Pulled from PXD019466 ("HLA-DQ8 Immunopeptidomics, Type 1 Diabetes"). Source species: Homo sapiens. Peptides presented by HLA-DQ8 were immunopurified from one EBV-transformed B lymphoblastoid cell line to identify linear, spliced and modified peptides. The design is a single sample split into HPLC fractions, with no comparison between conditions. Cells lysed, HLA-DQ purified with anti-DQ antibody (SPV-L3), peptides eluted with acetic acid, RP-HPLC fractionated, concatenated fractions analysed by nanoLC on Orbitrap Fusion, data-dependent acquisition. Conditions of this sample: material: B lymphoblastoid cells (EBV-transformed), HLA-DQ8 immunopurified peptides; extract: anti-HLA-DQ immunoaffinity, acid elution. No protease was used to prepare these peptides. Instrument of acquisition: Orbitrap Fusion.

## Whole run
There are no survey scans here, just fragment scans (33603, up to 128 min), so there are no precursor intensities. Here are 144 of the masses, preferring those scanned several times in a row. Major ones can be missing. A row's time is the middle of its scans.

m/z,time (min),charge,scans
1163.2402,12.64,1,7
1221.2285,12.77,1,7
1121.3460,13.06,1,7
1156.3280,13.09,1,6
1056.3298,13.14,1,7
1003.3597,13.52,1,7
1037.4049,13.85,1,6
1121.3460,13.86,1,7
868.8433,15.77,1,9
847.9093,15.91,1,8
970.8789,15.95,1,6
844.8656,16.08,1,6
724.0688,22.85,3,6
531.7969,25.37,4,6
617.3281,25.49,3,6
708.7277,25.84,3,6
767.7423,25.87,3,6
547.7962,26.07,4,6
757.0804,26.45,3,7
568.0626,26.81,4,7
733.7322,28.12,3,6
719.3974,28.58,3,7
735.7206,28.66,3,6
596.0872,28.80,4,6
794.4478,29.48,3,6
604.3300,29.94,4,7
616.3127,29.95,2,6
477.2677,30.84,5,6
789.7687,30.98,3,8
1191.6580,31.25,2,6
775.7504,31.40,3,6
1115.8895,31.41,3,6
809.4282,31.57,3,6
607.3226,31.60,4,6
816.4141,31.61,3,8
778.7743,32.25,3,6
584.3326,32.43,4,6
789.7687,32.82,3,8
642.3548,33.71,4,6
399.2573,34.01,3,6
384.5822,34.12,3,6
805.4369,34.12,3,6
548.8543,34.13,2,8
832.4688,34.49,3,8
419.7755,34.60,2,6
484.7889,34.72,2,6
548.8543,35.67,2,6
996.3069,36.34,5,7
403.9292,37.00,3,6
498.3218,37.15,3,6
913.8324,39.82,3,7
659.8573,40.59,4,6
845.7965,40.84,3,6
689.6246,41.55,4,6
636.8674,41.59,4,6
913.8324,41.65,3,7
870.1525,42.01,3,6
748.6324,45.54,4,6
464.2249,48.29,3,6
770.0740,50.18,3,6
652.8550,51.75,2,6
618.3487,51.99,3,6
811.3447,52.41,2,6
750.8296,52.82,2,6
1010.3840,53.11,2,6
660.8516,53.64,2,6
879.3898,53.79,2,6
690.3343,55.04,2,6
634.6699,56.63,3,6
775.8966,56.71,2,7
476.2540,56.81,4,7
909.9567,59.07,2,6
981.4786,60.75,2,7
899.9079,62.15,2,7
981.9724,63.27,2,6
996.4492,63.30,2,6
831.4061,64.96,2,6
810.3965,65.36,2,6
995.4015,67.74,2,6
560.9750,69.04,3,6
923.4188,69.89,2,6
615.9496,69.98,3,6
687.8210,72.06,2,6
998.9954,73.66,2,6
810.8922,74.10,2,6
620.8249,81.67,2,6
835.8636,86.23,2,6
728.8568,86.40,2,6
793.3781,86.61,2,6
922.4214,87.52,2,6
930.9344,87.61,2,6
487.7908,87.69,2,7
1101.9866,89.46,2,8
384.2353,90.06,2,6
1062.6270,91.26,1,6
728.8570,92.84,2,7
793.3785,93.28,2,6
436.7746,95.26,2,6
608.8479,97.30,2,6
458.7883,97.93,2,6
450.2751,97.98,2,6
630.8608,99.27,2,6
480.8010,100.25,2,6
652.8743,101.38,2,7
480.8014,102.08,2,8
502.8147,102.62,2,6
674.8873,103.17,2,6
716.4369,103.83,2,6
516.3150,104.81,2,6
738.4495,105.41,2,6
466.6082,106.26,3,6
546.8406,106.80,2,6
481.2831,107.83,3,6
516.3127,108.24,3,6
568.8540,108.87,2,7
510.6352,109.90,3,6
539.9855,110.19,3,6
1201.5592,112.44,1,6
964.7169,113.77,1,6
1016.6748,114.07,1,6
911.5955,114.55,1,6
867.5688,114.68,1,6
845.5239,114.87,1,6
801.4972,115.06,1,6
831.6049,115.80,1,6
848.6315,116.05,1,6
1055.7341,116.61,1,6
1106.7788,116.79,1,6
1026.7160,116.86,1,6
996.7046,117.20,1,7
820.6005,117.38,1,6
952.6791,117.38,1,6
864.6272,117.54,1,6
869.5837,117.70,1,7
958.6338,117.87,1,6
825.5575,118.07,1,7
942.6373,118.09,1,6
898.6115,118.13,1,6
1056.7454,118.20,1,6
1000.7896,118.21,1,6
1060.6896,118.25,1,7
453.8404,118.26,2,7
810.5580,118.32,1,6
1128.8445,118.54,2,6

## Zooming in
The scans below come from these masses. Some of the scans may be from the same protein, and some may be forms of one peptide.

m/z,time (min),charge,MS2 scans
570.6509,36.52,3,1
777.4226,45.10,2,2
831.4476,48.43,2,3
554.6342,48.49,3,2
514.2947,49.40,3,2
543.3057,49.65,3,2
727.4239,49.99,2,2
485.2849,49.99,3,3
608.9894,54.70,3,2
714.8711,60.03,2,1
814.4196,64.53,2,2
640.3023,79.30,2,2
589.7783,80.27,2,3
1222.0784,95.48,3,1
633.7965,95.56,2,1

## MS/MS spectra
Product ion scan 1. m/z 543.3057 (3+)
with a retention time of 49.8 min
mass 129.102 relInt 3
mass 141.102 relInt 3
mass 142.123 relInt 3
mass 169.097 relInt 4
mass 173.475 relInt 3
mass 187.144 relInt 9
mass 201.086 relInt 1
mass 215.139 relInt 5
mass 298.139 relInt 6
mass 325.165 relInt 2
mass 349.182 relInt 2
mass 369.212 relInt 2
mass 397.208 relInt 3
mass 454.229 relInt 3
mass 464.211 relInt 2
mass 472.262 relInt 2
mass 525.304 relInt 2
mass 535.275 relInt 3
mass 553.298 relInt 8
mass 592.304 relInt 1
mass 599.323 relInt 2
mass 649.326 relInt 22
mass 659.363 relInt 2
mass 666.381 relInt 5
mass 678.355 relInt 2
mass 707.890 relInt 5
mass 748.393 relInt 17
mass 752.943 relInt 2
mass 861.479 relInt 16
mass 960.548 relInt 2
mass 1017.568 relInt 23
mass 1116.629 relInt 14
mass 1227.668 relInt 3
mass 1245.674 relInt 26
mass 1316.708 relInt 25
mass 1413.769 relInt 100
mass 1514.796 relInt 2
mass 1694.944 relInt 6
Proposed peptide: ITPAEVGVLVGKDRSS - very strong, 99%
Protein: Profilin-1 (PFN1, P07737)
Ion assignments: 1413.769 (y14), 1245.674 (y12), 1316.708 (y13), 1017.568 (y10), 649.326 (y6), 748.393 (y7), 861.479 (y8), 1116.629 (y11), 187.144 (a2), 553.298 (int(PAEVGV)), 298.139 (int(PAE)), 215.139 (b2), 169.097 (int(PA)), 397.208 (int(PAEV)), 141.102 (int(PA-CO)), 1227.668 (y12-H2O), 454.229 (int(PAEVG)), 960.548 (y9), 464.211 (y4), 1514.796 (y15), 349.182 (y3), 472.262 (y9-NH3++), 325.165 (y6++), 592.304 (y5), 201.086 (int(AE))

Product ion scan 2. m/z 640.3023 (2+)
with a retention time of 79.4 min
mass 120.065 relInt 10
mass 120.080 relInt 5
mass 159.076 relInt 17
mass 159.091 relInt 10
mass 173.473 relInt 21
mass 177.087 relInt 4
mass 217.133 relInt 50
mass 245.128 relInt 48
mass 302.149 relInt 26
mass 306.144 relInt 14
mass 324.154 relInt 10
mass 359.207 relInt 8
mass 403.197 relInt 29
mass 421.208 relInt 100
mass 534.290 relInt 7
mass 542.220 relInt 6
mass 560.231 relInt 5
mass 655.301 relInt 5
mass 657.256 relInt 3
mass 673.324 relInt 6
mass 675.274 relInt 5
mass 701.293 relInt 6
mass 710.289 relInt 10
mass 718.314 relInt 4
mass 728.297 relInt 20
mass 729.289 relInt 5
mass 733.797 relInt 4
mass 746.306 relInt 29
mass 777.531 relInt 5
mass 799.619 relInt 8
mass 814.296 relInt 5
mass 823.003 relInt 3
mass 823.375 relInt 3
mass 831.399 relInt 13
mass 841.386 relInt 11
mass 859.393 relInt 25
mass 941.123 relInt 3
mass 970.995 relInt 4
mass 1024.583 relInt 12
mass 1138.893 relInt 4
Proposed peptide: WGEGSSAAIPFGT - very strong, 99%
Protein: Transmembrane 9 superfamily member 2 (TM9SF2, Q99805)
Ion assignments: 421.208 (y4), 217.133 (int(PF-CO)), 245.128 (int(PF)), 403.197 (y4-H2O), 746.306 (b8), 302.149 (int(PFG)), 859.393 (b9), 728.297 (b8-H2O), 159.076 (y2-H2O), 306.144 (y3-H2O), 831.399 (a9), 841.386 (b9-H2O), 324.154 (y3), 120.065 (y1), 159.091 (immonium W), 534.290 (y5), 675.274 (b7), 120.080 (immonium F), 718.314 (a8), 177.087 (y2), 657.256 (b7-H2O)

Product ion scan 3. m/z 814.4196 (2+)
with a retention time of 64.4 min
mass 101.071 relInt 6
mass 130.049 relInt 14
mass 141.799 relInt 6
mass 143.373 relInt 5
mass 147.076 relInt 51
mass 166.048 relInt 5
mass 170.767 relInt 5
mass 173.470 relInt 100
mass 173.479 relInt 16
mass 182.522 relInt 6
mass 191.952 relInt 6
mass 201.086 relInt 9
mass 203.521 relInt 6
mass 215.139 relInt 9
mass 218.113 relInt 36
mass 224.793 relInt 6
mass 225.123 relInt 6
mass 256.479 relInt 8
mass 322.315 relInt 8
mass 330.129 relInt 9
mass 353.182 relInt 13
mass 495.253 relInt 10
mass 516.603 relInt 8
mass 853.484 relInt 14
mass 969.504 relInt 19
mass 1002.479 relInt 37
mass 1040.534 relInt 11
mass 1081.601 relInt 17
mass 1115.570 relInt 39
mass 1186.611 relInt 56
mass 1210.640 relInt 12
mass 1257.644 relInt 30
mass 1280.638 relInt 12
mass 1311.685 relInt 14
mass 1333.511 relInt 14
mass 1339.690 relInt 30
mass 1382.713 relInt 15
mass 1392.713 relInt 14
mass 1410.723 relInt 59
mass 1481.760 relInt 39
Proposed peptide: ELQAALARVEEEAAQ - very strong, 99%
Protein: Myosin-9 (MYH9, P35579)
Ion assignments: 1410.723 (b13), 1186.611 (y11), 147.076 (y1), 1481.760 (b14), 1115.570 (y10), 1002.479 (y9), 218.113 (y2), 1339.690 (b12), 1257.644 (y12), 1081.601 (b10), 1311.685 (a12), 130.049 (y1-NH3), 853.484 (b8), 1392.713 (b13-H2O), 353.182 (b3-H2O), 1210.640 (b11), 495.253 (b5-H2O), 215.139 (a2), 201.086 (y2-NH3), 330.129 (int(EEA)), 101.071 (immonium Q), 225.123 (b2-H2O)

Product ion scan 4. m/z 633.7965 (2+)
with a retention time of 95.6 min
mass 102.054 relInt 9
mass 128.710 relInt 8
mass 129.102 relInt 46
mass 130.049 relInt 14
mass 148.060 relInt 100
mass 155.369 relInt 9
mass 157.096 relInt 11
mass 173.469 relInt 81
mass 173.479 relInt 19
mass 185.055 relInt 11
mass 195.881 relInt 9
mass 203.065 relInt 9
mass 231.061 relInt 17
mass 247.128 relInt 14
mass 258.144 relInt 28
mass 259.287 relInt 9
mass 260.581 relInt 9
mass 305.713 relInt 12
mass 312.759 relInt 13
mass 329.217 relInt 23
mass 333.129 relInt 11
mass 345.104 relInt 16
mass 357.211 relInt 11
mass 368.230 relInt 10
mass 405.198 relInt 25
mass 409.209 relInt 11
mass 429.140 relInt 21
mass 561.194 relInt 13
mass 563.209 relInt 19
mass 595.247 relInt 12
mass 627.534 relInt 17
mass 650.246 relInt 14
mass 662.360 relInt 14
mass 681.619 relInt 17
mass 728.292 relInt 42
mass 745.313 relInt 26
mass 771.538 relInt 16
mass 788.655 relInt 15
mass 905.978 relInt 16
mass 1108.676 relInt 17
Proposed peptide: DDNFASIVTGVE - very strong, 99%
Protein: Sodium/potassium-transporting ATPase subunit alpha-1 (ATP1A1, P05023) (or a close relative)
Ion assignments: 148.060 (y1), 258.144 (int(VTG)), 745.313 (b7-H2O), 405.198 (y4), 563.209 (b5), 231.061 (b2), 345.104 (b3), 247.128 (y2), 650.246 (b6), 130.049 (y1-H2O), 357.211 (int(VTGV)), 203.065 (a2), 102.054 (immonium E)

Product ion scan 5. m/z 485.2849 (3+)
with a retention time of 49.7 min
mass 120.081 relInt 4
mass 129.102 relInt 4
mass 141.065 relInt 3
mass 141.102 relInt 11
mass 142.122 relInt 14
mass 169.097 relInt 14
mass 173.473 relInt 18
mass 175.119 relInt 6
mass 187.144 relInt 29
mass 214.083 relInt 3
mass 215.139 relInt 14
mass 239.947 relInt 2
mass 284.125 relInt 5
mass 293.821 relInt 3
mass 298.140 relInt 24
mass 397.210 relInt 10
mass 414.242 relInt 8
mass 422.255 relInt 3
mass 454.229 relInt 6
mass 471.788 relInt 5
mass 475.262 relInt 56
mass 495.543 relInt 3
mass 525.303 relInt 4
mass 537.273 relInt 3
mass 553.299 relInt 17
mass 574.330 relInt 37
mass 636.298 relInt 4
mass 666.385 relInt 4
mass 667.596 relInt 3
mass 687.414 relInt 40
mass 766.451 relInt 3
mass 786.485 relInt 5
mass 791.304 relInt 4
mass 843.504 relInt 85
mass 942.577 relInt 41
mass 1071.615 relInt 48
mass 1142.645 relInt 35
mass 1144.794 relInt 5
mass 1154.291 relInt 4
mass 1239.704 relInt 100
Relative to scan 1, this peptide measures about 174.06 Da lighter. Shared peaks include that scan's b2. Moved by the same mass: that scan's y3 to 175.119 (y1 here), y6 to 475.262 (y4 here), y7 to 574.330 (y5 here), y8 to 687.414 (y6 here), y9 to 786.485 (y7 here).
Proposed peptide: ITPAEVGVLVGKDR - very strong, 99%
Protein: Profilin-1 (PFN1, P07737)
Ion assignments: 1239.704 (y12), 843.504 (y8), 475.262 (y4), 1071.615 (y10), 942.577 (y9), 687.414 (y6), 574.330 (y5), 1142.645 (y11), 187.144 (a2), 298.140 (int(PAE)), 553.299 (int(PAEVGV)), 215.139 (b2), 169.097 (int(PA)), 141.102 (int(PA-CO)), 397.210 (int(PAEV)), 175.119 (y1), 454.229 (int(PAEVG)), 786.485 (y7), 471.788 (y9++), 422.255 (y8++)

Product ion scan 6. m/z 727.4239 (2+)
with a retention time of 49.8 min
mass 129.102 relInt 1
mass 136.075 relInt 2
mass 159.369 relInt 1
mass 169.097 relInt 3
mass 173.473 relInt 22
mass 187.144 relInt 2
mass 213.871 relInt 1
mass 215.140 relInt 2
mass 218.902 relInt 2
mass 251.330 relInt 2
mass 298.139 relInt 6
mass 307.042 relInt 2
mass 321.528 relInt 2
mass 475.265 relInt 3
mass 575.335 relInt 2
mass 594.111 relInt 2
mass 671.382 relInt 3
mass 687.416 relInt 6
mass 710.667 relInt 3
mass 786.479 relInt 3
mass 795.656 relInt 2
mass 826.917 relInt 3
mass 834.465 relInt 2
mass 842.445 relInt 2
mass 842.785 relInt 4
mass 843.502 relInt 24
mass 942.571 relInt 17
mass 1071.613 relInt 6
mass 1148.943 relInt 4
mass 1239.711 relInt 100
The same neutral mass as scan 5, at another charge and at about the same time. Shared peaks include that scan's b2, y4, y6, y7, y8, y9, y10 and y12.
Proposed peptide: ITPAEVGVLVGKDR - very strong, 99%
Protein: Profilin-1 (PFN1, P07737)
Ion assignments: 1239.711 (y12), 843.502 (y8), 942.571 (y9), 298.139 (int(PAE)), 687.416 (y6), 1071.613 (y10), 786.479 (y7), 169.097 (int(PA)), 475.265 (y4), 215.140 (b2), 187.144 (a2)

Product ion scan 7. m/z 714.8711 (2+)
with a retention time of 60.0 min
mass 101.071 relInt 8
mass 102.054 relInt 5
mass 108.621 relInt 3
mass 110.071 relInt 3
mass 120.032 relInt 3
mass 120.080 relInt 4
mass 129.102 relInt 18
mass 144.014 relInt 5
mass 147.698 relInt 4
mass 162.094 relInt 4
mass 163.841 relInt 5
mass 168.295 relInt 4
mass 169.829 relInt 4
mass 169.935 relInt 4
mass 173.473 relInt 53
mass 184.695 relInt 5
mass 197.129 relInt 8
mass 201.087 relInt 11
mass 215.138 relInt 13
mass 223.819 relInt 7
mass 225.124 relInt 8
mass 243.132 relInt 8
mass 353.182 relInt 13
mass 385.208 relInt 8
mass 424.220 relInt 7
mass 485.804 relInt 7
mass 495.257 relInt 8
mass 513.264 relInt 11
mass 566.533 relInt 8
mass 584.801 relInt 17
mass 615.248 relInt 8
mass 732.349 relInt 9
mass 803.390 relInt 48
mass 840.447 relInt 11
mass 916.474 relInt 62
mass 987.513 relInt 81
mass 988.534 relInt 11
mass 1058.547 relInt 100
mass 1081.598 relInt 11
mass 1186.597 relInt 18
Against scan 3, the neutral mass is about 199.10 Da lighter. Recurring here: that scan's b10. Moved by the same mass: that scan's y9 to 803.390 (y7 here), y10 to 916.474 (y8 here), y11 to 987.513 (y9 here), y12 to 1058.547 (y10 here).
Proposed peptide: ELQAALARVEEEA - very strong, 99%
Protein: Myosin-9 (MYH9, P35579)
Ion assignments: 1058.547 (y10), 987.513 (y9), 916.474 (y8), 803.390 (y7), 1186.597 (y11), 584.801 (y11-H2O++), 353.182 (b3-H2O), 215.138 (a2), 513.264 (b5), 1081.598 (b10), 201.087 (y2-H2O), 732.349 (y6), 495.257 (b5-H2O), 225.124 (b2-H2O), 101.071 (immonium Q), 243.132 (b2), 424.220 (b4-H2O), 102.054 (a1)

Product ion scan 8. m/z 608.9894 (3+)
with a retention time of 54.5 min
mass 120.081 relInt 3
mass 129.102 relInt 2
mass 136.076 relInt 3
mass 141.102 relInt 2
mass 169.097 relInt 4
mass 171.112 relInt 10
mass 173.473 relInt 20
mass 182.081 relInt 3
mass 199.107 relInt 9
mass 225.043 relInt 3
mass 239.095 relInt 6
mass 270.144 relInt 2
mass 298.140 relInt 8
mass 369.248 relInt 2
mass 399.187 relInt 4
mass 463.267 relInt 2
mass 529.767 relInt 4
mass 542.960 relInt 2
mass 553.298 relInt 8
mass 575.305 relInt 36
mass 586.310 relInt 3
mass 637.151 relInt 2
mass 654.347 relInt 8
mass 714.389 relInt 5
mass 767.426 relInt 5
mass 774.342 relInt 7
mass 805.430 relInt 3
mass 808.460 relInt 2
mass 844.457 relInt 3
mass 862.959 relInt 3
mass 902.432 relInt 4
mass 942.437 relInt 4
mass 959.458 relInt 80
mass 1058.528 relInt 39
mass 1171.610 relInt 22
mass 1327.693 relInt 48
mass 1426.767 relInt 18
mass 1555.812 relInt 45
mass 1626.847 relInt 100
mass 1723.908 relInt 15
Proposed peptide: TPAEVGVLVGKDRSSFY - very strong, 99%
Protein: Profilin-1 (PFN1, P07737)
Ion assignments: 1626.847 (y15), 959.458 (y8), 1327.693 (y12), 1555.812 (y14), 1058.528 (y9), 575.305 (y16+++), 1171.610 (y10), 1426.767 (y13), 1723.908 (y16), 171.112 (a2), 199.107 (b2), 553.298 (int(PAEVGV)), 654.347 (b7), 298.140 (int(PAE)), 774.342 (y6), 767.426 (b8), 529.767 (y9++), 942.437 (y8-NH3), 169.097 (int(PA)), 399.187 (b4), 902.432 (y7), 182.081 (y1), 136.076 (immonium Y), 586.310 (y10++), 120.081 (immonium F), 270.144 (b3), 141.102 (int(PA-CO)), 369.248 (int(VGVL))

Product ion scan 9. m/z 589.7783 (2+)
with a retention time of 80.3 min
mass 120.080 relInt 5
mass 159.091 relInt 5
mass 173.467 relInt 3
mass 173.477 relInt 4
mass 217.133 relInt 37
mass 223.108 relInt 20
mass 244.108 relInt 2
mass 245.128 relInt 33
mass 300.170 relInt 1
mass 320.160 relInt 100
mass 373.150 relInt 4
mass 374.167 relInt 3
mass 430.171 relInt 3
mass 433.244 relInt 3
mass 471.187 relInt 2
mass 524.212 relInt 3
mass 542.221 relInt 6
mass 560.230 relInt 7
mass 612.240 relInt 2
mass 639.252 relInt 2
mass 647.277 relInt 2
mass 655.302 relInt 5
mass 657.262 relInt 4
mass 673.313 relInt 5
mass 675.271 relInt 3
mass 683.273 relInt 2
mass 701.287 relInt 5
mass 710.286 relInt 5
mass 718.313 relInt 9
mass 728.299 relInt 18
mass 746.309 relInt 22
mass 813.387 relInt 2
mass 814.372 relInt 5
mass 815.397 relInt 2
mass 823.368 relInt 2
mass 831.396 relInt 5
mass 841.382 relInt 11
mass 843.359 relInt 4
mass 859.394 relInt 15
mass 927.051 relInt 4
Against scan 2, the neutral mass is about 101.05 Da lighter. Recurring here: scan 2's b7, b8 and b9. Shifted by that mass: that scan's y3 to 223.108 (y2 here), y4 to 320.160 (y3 here), y5 to 433.244 (y4 here).
Proposed peptide: WGEGSSAAIPFG - very strong, 99%
Protein: Transmembrane 9 superfamily member 2 (TM9SF2, Q99805)
Ion assignments: 320.160 (y3), 217.133 (int(PF-CO)), 245.128 (int(PF)), 746.309 (b8), 223.108 (y2), 728.299 (b8-H2O), 859.394 (b9), 841.382 (b9-H2O), 718.313 (a8), 159.091 (immonium W), 120.080 (immonium F), 831.396 (a9), 373.150 (b3), 657.262 (b7-H2O), 433.244 (y4), 430.171 (b4), 675.271 (b7), 244.108 (b2), 647.277 (a7)

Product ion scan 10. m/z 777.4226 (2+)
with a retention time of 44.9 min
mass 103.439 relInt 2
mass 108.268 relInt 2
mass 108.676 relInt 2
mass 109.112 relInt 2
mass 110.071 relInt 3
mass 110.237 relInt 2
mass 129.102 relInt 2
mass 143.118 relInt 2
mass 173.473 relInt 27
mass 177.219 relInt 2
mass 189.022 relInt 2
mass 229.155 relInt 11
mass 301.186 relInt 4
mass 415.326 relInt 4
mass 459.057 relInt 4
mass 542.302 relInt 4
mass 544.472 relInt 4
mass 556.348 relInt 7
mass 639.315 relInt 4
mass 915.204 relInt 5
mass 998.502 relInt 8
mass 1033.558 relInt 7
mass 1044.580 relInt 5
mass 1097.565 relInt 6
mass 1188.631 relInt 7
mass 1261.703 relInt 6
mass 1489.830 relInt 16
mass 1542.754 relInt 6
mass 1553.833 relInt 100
Proposed peptide: SAGIKVIM(ox)VTGDHPI - strong, 90%
Protein: Sodium/potassium-transporting ATPase subunit alpha-1 (ATP1A1, P05023) (or a close relative)
Ion assignments: 1553.833 (parent), 229.155 (y2), 998.502 (y9), 556.348 (b6), 1188.631 (b12), 1097.565 (y10), 639.315 (y6), 110.071 (immonium H)

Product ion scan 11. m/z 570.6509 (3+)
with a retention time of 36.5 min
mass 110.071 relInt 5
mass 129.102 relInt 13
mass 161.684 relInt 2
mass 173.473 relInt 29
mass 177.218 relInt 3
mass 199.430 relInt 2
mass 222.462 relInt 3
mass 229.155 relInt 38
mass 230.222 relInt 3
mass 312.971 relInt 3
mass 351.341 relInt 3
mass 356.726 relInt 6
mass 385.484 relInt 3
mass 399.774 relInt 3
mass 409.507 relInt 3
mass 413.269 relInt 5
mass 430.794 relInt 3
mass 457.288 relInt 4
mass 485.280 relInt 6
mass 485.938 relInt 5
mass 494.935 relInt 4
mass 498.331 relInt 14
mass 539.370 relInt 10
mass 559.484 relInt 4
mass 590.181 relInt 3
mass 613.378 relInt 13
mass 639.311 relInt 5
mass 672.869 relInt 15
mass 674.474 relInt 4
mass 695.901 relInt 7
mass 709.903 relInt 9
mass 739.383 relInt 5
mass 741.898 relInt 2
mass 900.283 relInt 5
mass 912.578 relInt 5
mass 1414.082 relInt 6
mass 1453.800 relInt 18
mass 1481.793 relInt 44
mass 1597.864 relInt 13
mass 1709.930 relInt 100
Proposed peptide: RSAGIKVIM(ox)VTGDHPI - strong, 90%
Protein: Sodium/potassium-transporting ATPase subunit alpha-1 (ATP1A1, P05023) (or a close relative)
Ion assignments: 1709.930 (parent), 1481.793 (b14), 229.155 (y2), 1453.800 (a14), 672.869 (b13++), 613.378 (b6), 485.280 (b5), 356.726 (b7++), 413.269 (b8++), 639.311 (y6), 110.071 (immonium H), 457.288 (a5)

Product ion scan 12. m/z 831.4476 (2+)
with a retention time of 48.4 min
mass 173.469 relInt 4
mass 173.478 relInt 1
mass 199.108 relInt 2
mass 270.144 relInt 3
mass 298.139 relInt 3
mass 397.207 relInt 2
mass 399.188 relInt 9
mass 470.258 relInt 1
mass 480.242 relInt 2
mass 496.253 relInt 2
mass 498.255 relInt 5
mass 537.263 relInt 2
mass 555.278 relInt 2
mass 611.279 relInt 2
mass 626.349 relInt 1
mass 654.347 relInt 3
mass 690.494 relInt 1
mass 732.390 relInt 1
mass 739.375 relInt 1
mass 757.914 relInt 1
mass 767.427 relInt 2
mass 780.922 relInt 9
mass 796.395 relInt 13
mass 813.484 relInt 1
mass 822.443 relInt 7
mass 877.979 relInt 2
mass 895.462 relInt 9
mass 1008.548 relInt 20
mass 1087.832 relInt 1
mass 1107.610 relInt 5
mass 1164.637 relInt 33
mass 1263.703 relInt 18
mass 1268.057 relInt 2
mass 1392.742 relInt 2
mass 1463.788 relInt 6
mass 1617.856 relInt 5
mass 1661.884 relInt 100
Relative to scan 8, the neutral mass is about 163.07 Da lighter. The peaks in common include scan 8's b2, b3, b4, b7 and b8. Shifted by that mass: that scan's y6 to 611.279 (y5 here), y7 to 739.375 (y6 here), y8 to 796.395 (y7 here), y9 to 895.462 (y8 here), y10 to 1008.548 (y9 here).
Proposed peptide: TPAEVGVLVGKDRSSF - very strong, 99%
Protein: Profilin-1 (PFN1, P07737)
Ion assignments: 1661.884 (parent), 1164.637 (y11), 1008.548 (y9), 1263.703 (y12), 796.395 (y7), 399.188 (b4), 895.462 (y8), 780.922 (y15++), 822.443 (parent-H2O++), 1463.788 (y14), 498.255 (b5), 1107.610 (y10), 654.347 (b7), 298.139 (int(PAE)), 270.144 (b3), 496.253 (y4), 1392.742 (y13), 555.278 (b6), 397.207 (int(PAEV)), 199.108 (b2), 480.242 (b5-H2O), 767.427 (b8), 537.263 (b6-H2O), 611.279 (y5), 732.390 (y14++), 470.258 (a5), 626.349 (a7), 739.375 (y6)

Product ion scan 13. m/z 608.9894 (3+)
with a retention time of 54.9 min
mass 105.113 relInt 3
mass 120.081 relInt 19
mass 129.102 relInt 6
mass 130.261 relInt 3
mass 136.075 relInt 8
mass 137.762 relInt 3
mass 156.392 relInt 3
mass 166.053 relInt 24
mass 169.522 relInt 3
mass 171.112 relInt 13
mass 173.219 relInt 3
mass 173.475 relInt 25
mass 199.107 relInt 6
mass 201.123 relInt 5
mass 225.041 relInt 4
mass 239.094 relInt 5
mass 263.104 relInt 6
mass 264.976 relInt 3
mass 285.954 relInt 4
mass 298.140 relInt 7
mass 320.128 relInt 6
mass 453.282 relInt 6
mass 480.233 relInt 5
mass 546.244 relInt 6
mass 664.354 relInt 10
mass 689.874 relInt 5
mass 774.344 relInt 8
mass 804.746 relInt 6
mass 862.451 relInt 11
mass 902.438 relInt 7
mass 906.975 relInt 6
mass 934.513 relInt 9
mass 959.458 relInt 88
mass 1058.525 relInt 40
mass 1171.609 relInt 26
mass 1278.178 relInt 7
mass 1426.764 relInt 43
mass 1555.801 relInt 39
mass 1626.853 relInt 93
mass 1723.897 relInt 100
Same precursor as scan 8 and at about the same time. Recurring here: scan 8's y7, y8, y9, y10, y13, y14, y15 and y16.
Proposed peptide: TPAEVGVLVGKDRSSFY - very strong, 99%
Protein: Profilin-1 (PFN1, P07737)
Ion assignments: 1723.897 (y16), 1626.853 (y15), 959.458 (y8), 1426.764 (y13), 1058.525 (y9), 1555.801 (y14), 1171.609 (y10), 120.081 (immonium F), 171.112 (a2), 862.451 (y16++), 664.354 (y12++), 774.344 (y6), 136.075 (immonium Y), 902.438 (y7), 298.140 (int(PAE)), 199.107 (b2), 480.233 (y8++)

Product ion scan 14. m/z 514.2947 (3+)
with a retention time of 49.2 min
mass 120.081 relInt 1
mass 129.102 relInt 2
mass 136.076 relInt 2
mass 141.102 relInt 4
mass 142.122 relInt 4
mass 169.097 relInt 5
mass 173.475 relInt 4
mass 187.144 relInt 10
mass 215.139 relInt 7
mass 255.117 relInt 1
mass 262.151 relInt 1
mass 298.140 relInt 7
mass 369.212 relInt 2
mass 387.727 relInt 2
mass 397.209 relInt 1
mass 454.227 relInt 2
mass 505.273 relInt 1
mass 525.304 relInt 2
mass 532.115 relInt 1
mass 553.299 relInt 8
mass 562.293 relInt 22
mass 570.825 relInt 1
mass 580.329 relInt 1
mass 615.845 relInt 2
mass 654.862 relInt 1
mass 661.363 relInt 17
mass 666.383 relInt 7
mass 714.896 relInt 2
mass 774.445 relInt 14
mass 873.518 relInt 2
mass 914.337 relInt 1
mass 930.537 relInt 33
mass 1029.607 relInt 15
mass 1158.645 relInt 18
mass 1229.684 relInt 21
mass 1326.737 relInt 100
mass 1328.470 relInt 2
Compared with scan 6, this peptide measures about 87.03 Da heavier. Shared peaks include that scan's b2. Shifted by that mass: scan 6's y4 to 562.293 (y5 here), y6 to 774.445 (y7 here), y7 to 873.518 (y8 here), y8 to 930.537 (y9 here), y9 to 1029.607 (y10 here).
Proposed peptide: ITPAEVGVLVGKDRS - very strong, 99%
Protein: Profilin-1 (PFN1, P07737)
Ion assignments: 1326.737 (y13), 930.537 (y9), 562.293 (y5), 1229.684 (y12), 1158.645 (y11), 661.363 (y6), 1029.607 (y10), 774.445 (y7), 187.144 (a2), 553.299 (int(PAEVGV)), 298.140 (int(PAE)), 215.139 (b2), 169.097 (int(PA)), 141.102 (int(PA-CO)), 873.518 (y8), 454.227 (int(PAEVG)), 387.727 (y7++), 505.273 (y4), 654.862 (y13-H2O++), 570.825 (y11-H2O++), 397.209 (int(PAEV)), 262.151 (y2)

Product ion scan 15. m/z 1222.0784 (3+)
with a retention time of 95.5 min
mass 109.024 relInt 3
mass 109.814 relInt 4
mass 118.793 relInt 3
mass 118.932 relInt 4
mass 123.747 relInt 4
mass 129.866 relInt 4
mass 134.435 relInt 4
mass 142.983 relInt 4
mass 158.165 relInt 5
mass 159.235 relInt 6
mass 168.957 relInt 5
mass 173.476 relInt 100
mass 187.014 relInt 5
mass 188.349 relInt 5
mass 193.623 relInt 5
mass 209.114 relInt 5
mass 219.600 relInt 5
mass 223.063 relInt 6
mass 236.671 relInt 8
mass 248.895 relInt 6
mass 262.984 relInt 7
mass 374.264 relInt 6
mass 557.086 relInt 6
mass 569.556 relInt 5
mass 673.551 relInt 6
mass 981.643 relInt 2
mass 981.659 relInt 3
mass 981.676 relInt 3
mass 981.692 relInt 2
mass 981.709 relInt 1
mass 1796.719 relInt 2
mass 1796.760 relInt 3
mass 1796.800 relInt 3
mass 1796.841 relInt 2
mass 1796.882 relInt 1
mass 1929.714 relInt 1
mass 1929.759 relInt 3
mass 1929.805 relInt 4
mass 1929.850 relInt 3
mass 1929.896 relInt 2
Proposed peptide: no confident match

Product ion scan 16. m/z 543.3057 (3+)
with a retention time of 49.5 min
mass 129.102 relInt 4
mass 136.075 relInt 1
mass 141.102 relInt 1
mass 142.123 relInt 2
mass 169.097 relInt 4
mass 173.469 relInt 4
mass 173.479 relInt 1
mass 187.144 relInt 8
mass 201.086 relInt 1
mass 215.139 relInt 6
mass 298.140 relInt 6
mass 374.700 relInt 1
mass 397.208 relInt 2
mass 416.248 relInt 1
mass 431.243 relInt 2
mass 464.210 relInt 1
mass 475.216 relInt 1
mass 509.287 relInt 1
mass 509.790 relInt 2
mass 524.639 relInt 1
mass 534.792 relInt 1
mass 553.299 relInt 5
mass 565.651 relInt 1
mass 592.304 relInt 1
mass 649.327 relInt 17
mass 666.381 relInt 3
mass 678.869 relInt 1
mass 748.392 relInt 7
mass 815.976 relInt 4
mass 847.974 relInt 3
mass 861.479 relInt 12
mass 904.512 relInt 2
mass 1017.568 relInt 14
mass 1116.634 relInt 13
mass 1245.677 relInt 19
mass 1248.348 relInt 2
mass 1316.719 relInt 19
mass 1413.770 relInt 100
The same precursor as scan 1 and at about the same time. Shared peaks include that scan's y6, y7, y8, y10, y11, y12, y13 and y14.
Proposed peptide: ITPAEVGVLVGKDRSS - very strong, 99%
Protein: Profilin-1 (PFN1, P07737)
Ion assignments: 1413.770 (y14), 1245.677 (y12), 1316.719 (y13), 649.327 (y6), 1017.568 (y10), 1116.634 (y11), 861.479 (y8), 187.144 (a2), 748.392 (y7), 298.140 (int(PAE)), 215.139 (b2), 553.299 (int(PAEVGV)), 169.097 (int(PA)), 431.243 (y8++), 397.208 (int(PAEV)), 509.287 (y10++), 374.700 (y7++), 141.102 (int(PA-CO)), 464.210 (y4), 592.304 (y5), 201.086 (int(AE))

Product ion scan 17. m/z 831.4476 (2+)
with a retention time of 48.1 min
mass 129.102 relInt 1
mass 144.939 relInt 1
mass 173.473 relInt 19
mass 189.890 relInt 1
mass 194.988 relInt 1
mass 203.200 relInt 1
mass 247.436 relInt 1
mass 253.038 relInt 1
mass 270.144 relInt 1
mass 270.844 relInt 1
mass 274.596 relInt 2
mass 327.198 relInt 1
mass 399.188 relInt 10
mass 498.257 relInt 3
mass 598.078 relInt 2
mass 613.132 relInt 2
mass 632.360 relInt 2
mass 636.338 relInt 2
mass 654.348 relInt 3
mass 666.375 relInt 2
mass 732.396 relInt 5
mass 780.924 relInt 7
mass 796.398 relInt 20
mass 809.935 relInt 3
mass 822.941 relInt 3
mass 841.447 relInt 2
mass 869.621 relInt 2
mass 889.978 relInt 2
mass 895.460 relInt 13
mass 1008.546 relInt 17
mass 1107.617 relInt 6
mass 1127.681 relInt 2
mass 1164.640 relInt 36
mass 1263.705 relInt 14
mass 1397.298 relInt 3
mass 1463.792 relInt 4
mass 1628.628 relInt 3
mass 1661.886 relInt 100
The same precursor as scan 12 and at about the same time. The peaks in common include that scan's y8, y9, y10, y11, y12, y14, y14++ and y15++.
Proposed peptide: TPAEVGVLVGKDRSSF - very strong, 99%
Protein: Profilin-1 (PFN1, P07737)
Ion assignments: 1661.886 (parent), 1164.640 (y11), 796.398 (y7), 1008.546 (y9), 1263.705 (y12), 895.460 (y8), 399.188 (b4), 780.924 (y15++), 1107.617 (y10), 732.396 (y14++), 1463.792 (y14), 654.348 (b7), 498.257 (b5), 822.941 (parent-NH3++), 636.338 (b7-H2O), 632.360 (y12++), 270.144 (b3)

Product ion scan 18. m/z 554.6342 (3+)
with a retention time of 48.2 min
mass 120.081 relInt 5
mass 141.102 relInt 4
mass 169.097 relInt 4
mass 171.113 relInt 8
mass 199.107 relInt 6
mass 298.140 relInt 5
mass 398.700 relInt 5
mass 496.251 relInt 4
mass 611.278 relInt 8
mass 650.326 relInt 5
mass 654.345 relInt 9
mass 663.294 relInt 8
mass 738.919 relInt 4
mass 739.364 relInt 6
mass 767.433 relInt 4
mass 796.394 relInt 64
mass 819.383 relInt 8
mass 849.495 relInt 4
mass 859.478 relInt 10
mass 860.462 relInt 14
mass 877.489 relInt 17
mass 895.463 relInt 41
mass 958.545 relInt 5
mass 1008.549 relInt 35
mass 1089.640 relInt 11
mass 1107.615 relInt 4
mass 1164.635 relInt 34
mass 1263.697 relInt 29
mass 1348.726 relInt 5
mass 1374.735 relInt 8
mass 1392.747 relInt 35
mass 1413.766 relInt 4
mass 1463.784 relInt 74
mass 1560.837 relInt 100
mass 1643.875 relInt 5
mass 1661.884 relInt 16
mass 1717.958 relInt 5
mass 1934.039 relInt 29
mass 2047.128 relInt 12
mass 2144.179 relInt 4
The same neutral mass as scan 12, in a different charge state and at about the same time. Recurring here: that scan's y7, y8, y9, y10, y11, y12, y13 and y14.
Proposed peptide: TPAEVGVLVGKDRSSF - very strong, 99%
Protein: Profilin-1 (PFN1, P07737)
Ion assignments: 1560.837 (y15), 1463.784 (y14), 796.394 (y7), 895.463 (y8), 1392.747 (y13), 1008.549 (y9), 1164.635 (y11), 1263.697 (y12), 1661.884 (parent), 654.345 (b7), 1374.735 (y13-H2O), 171.113 (a2), 611.278 (y5), 199.107 (b2), 298.140 (int(PAE)), 398.700 (y7++), 120.081 (immonium F), 141.102 (int(PA-CO)), 1107.615 (y10), 496.251 (y4), 169.097 (int(PA)), 767.433 (b8)

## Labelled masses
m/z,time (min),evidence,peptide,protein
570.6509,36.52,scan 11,RSAGIKVIM(ox)VTGDHPI,ATP1A1 (or a close relative)
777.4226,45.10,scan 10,SAGIKVIM(ox)VTGDHPI,ATP1A1 (or a close relative)
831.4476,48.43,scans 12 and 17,TPAEVGVLVGKDRSSF,PFN1
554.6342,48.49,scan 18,TPAEVGVLVGKDRSSF,PFN1
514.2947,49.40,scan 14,ITPAEVGVLVGKDRS,PFN1
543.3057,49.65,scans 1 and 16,ITPAEVGVLVGKDRSS,PFN1
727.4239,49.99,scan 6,ITPAEVGVLVGKDR,PFN1
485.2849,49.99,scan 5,ITPAEVGVLVGKDR,PFN1
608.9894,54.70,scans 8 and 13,TPAEVGVLVGKDRSSFY,PFN1
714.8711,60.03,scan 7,ELQAALARVEEEA,MYH9
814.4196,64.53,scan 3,ELQAALARVEEEAAQ,MYH9
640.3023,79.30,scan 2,WGEGSSAAIPFGT,TM9SF2
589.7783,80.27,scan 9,WGEGSSAAIPFG,TM9SF2
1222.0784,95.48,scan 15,unknown,-
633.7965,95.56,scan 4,DDNFASIVTGVE,ATP1A1 (or a close relative)

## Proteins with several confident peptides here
- Scans 1, 5, 6, 8, 12, 13, 14, 16, 17 and 18: 5 peptides of Profilin-1 (PFN1, P07737). These scans cover residues 43-60 of its 140 residues.
- Scans 2 and 9: 2 peptides of Transmembrane 9 superfamily member 2 (TM9SF2, Q99805). These scans cover residues 457-469 of its 663 residues.
- Scans 3 and 7: 2 peptides of Myosin-9 (MYH9, P35579). These scans cover residues 1084-1098 of its 1960 residues.
- Scans 4, 10 and 11: 3 peptides of Sodium/potassium-transporting ATPase subunit alpha-1 (ATP1A1, P05023). These scans cover residues 607-622 and 752-763 of its 1023 residues. Each could also come from a close relative.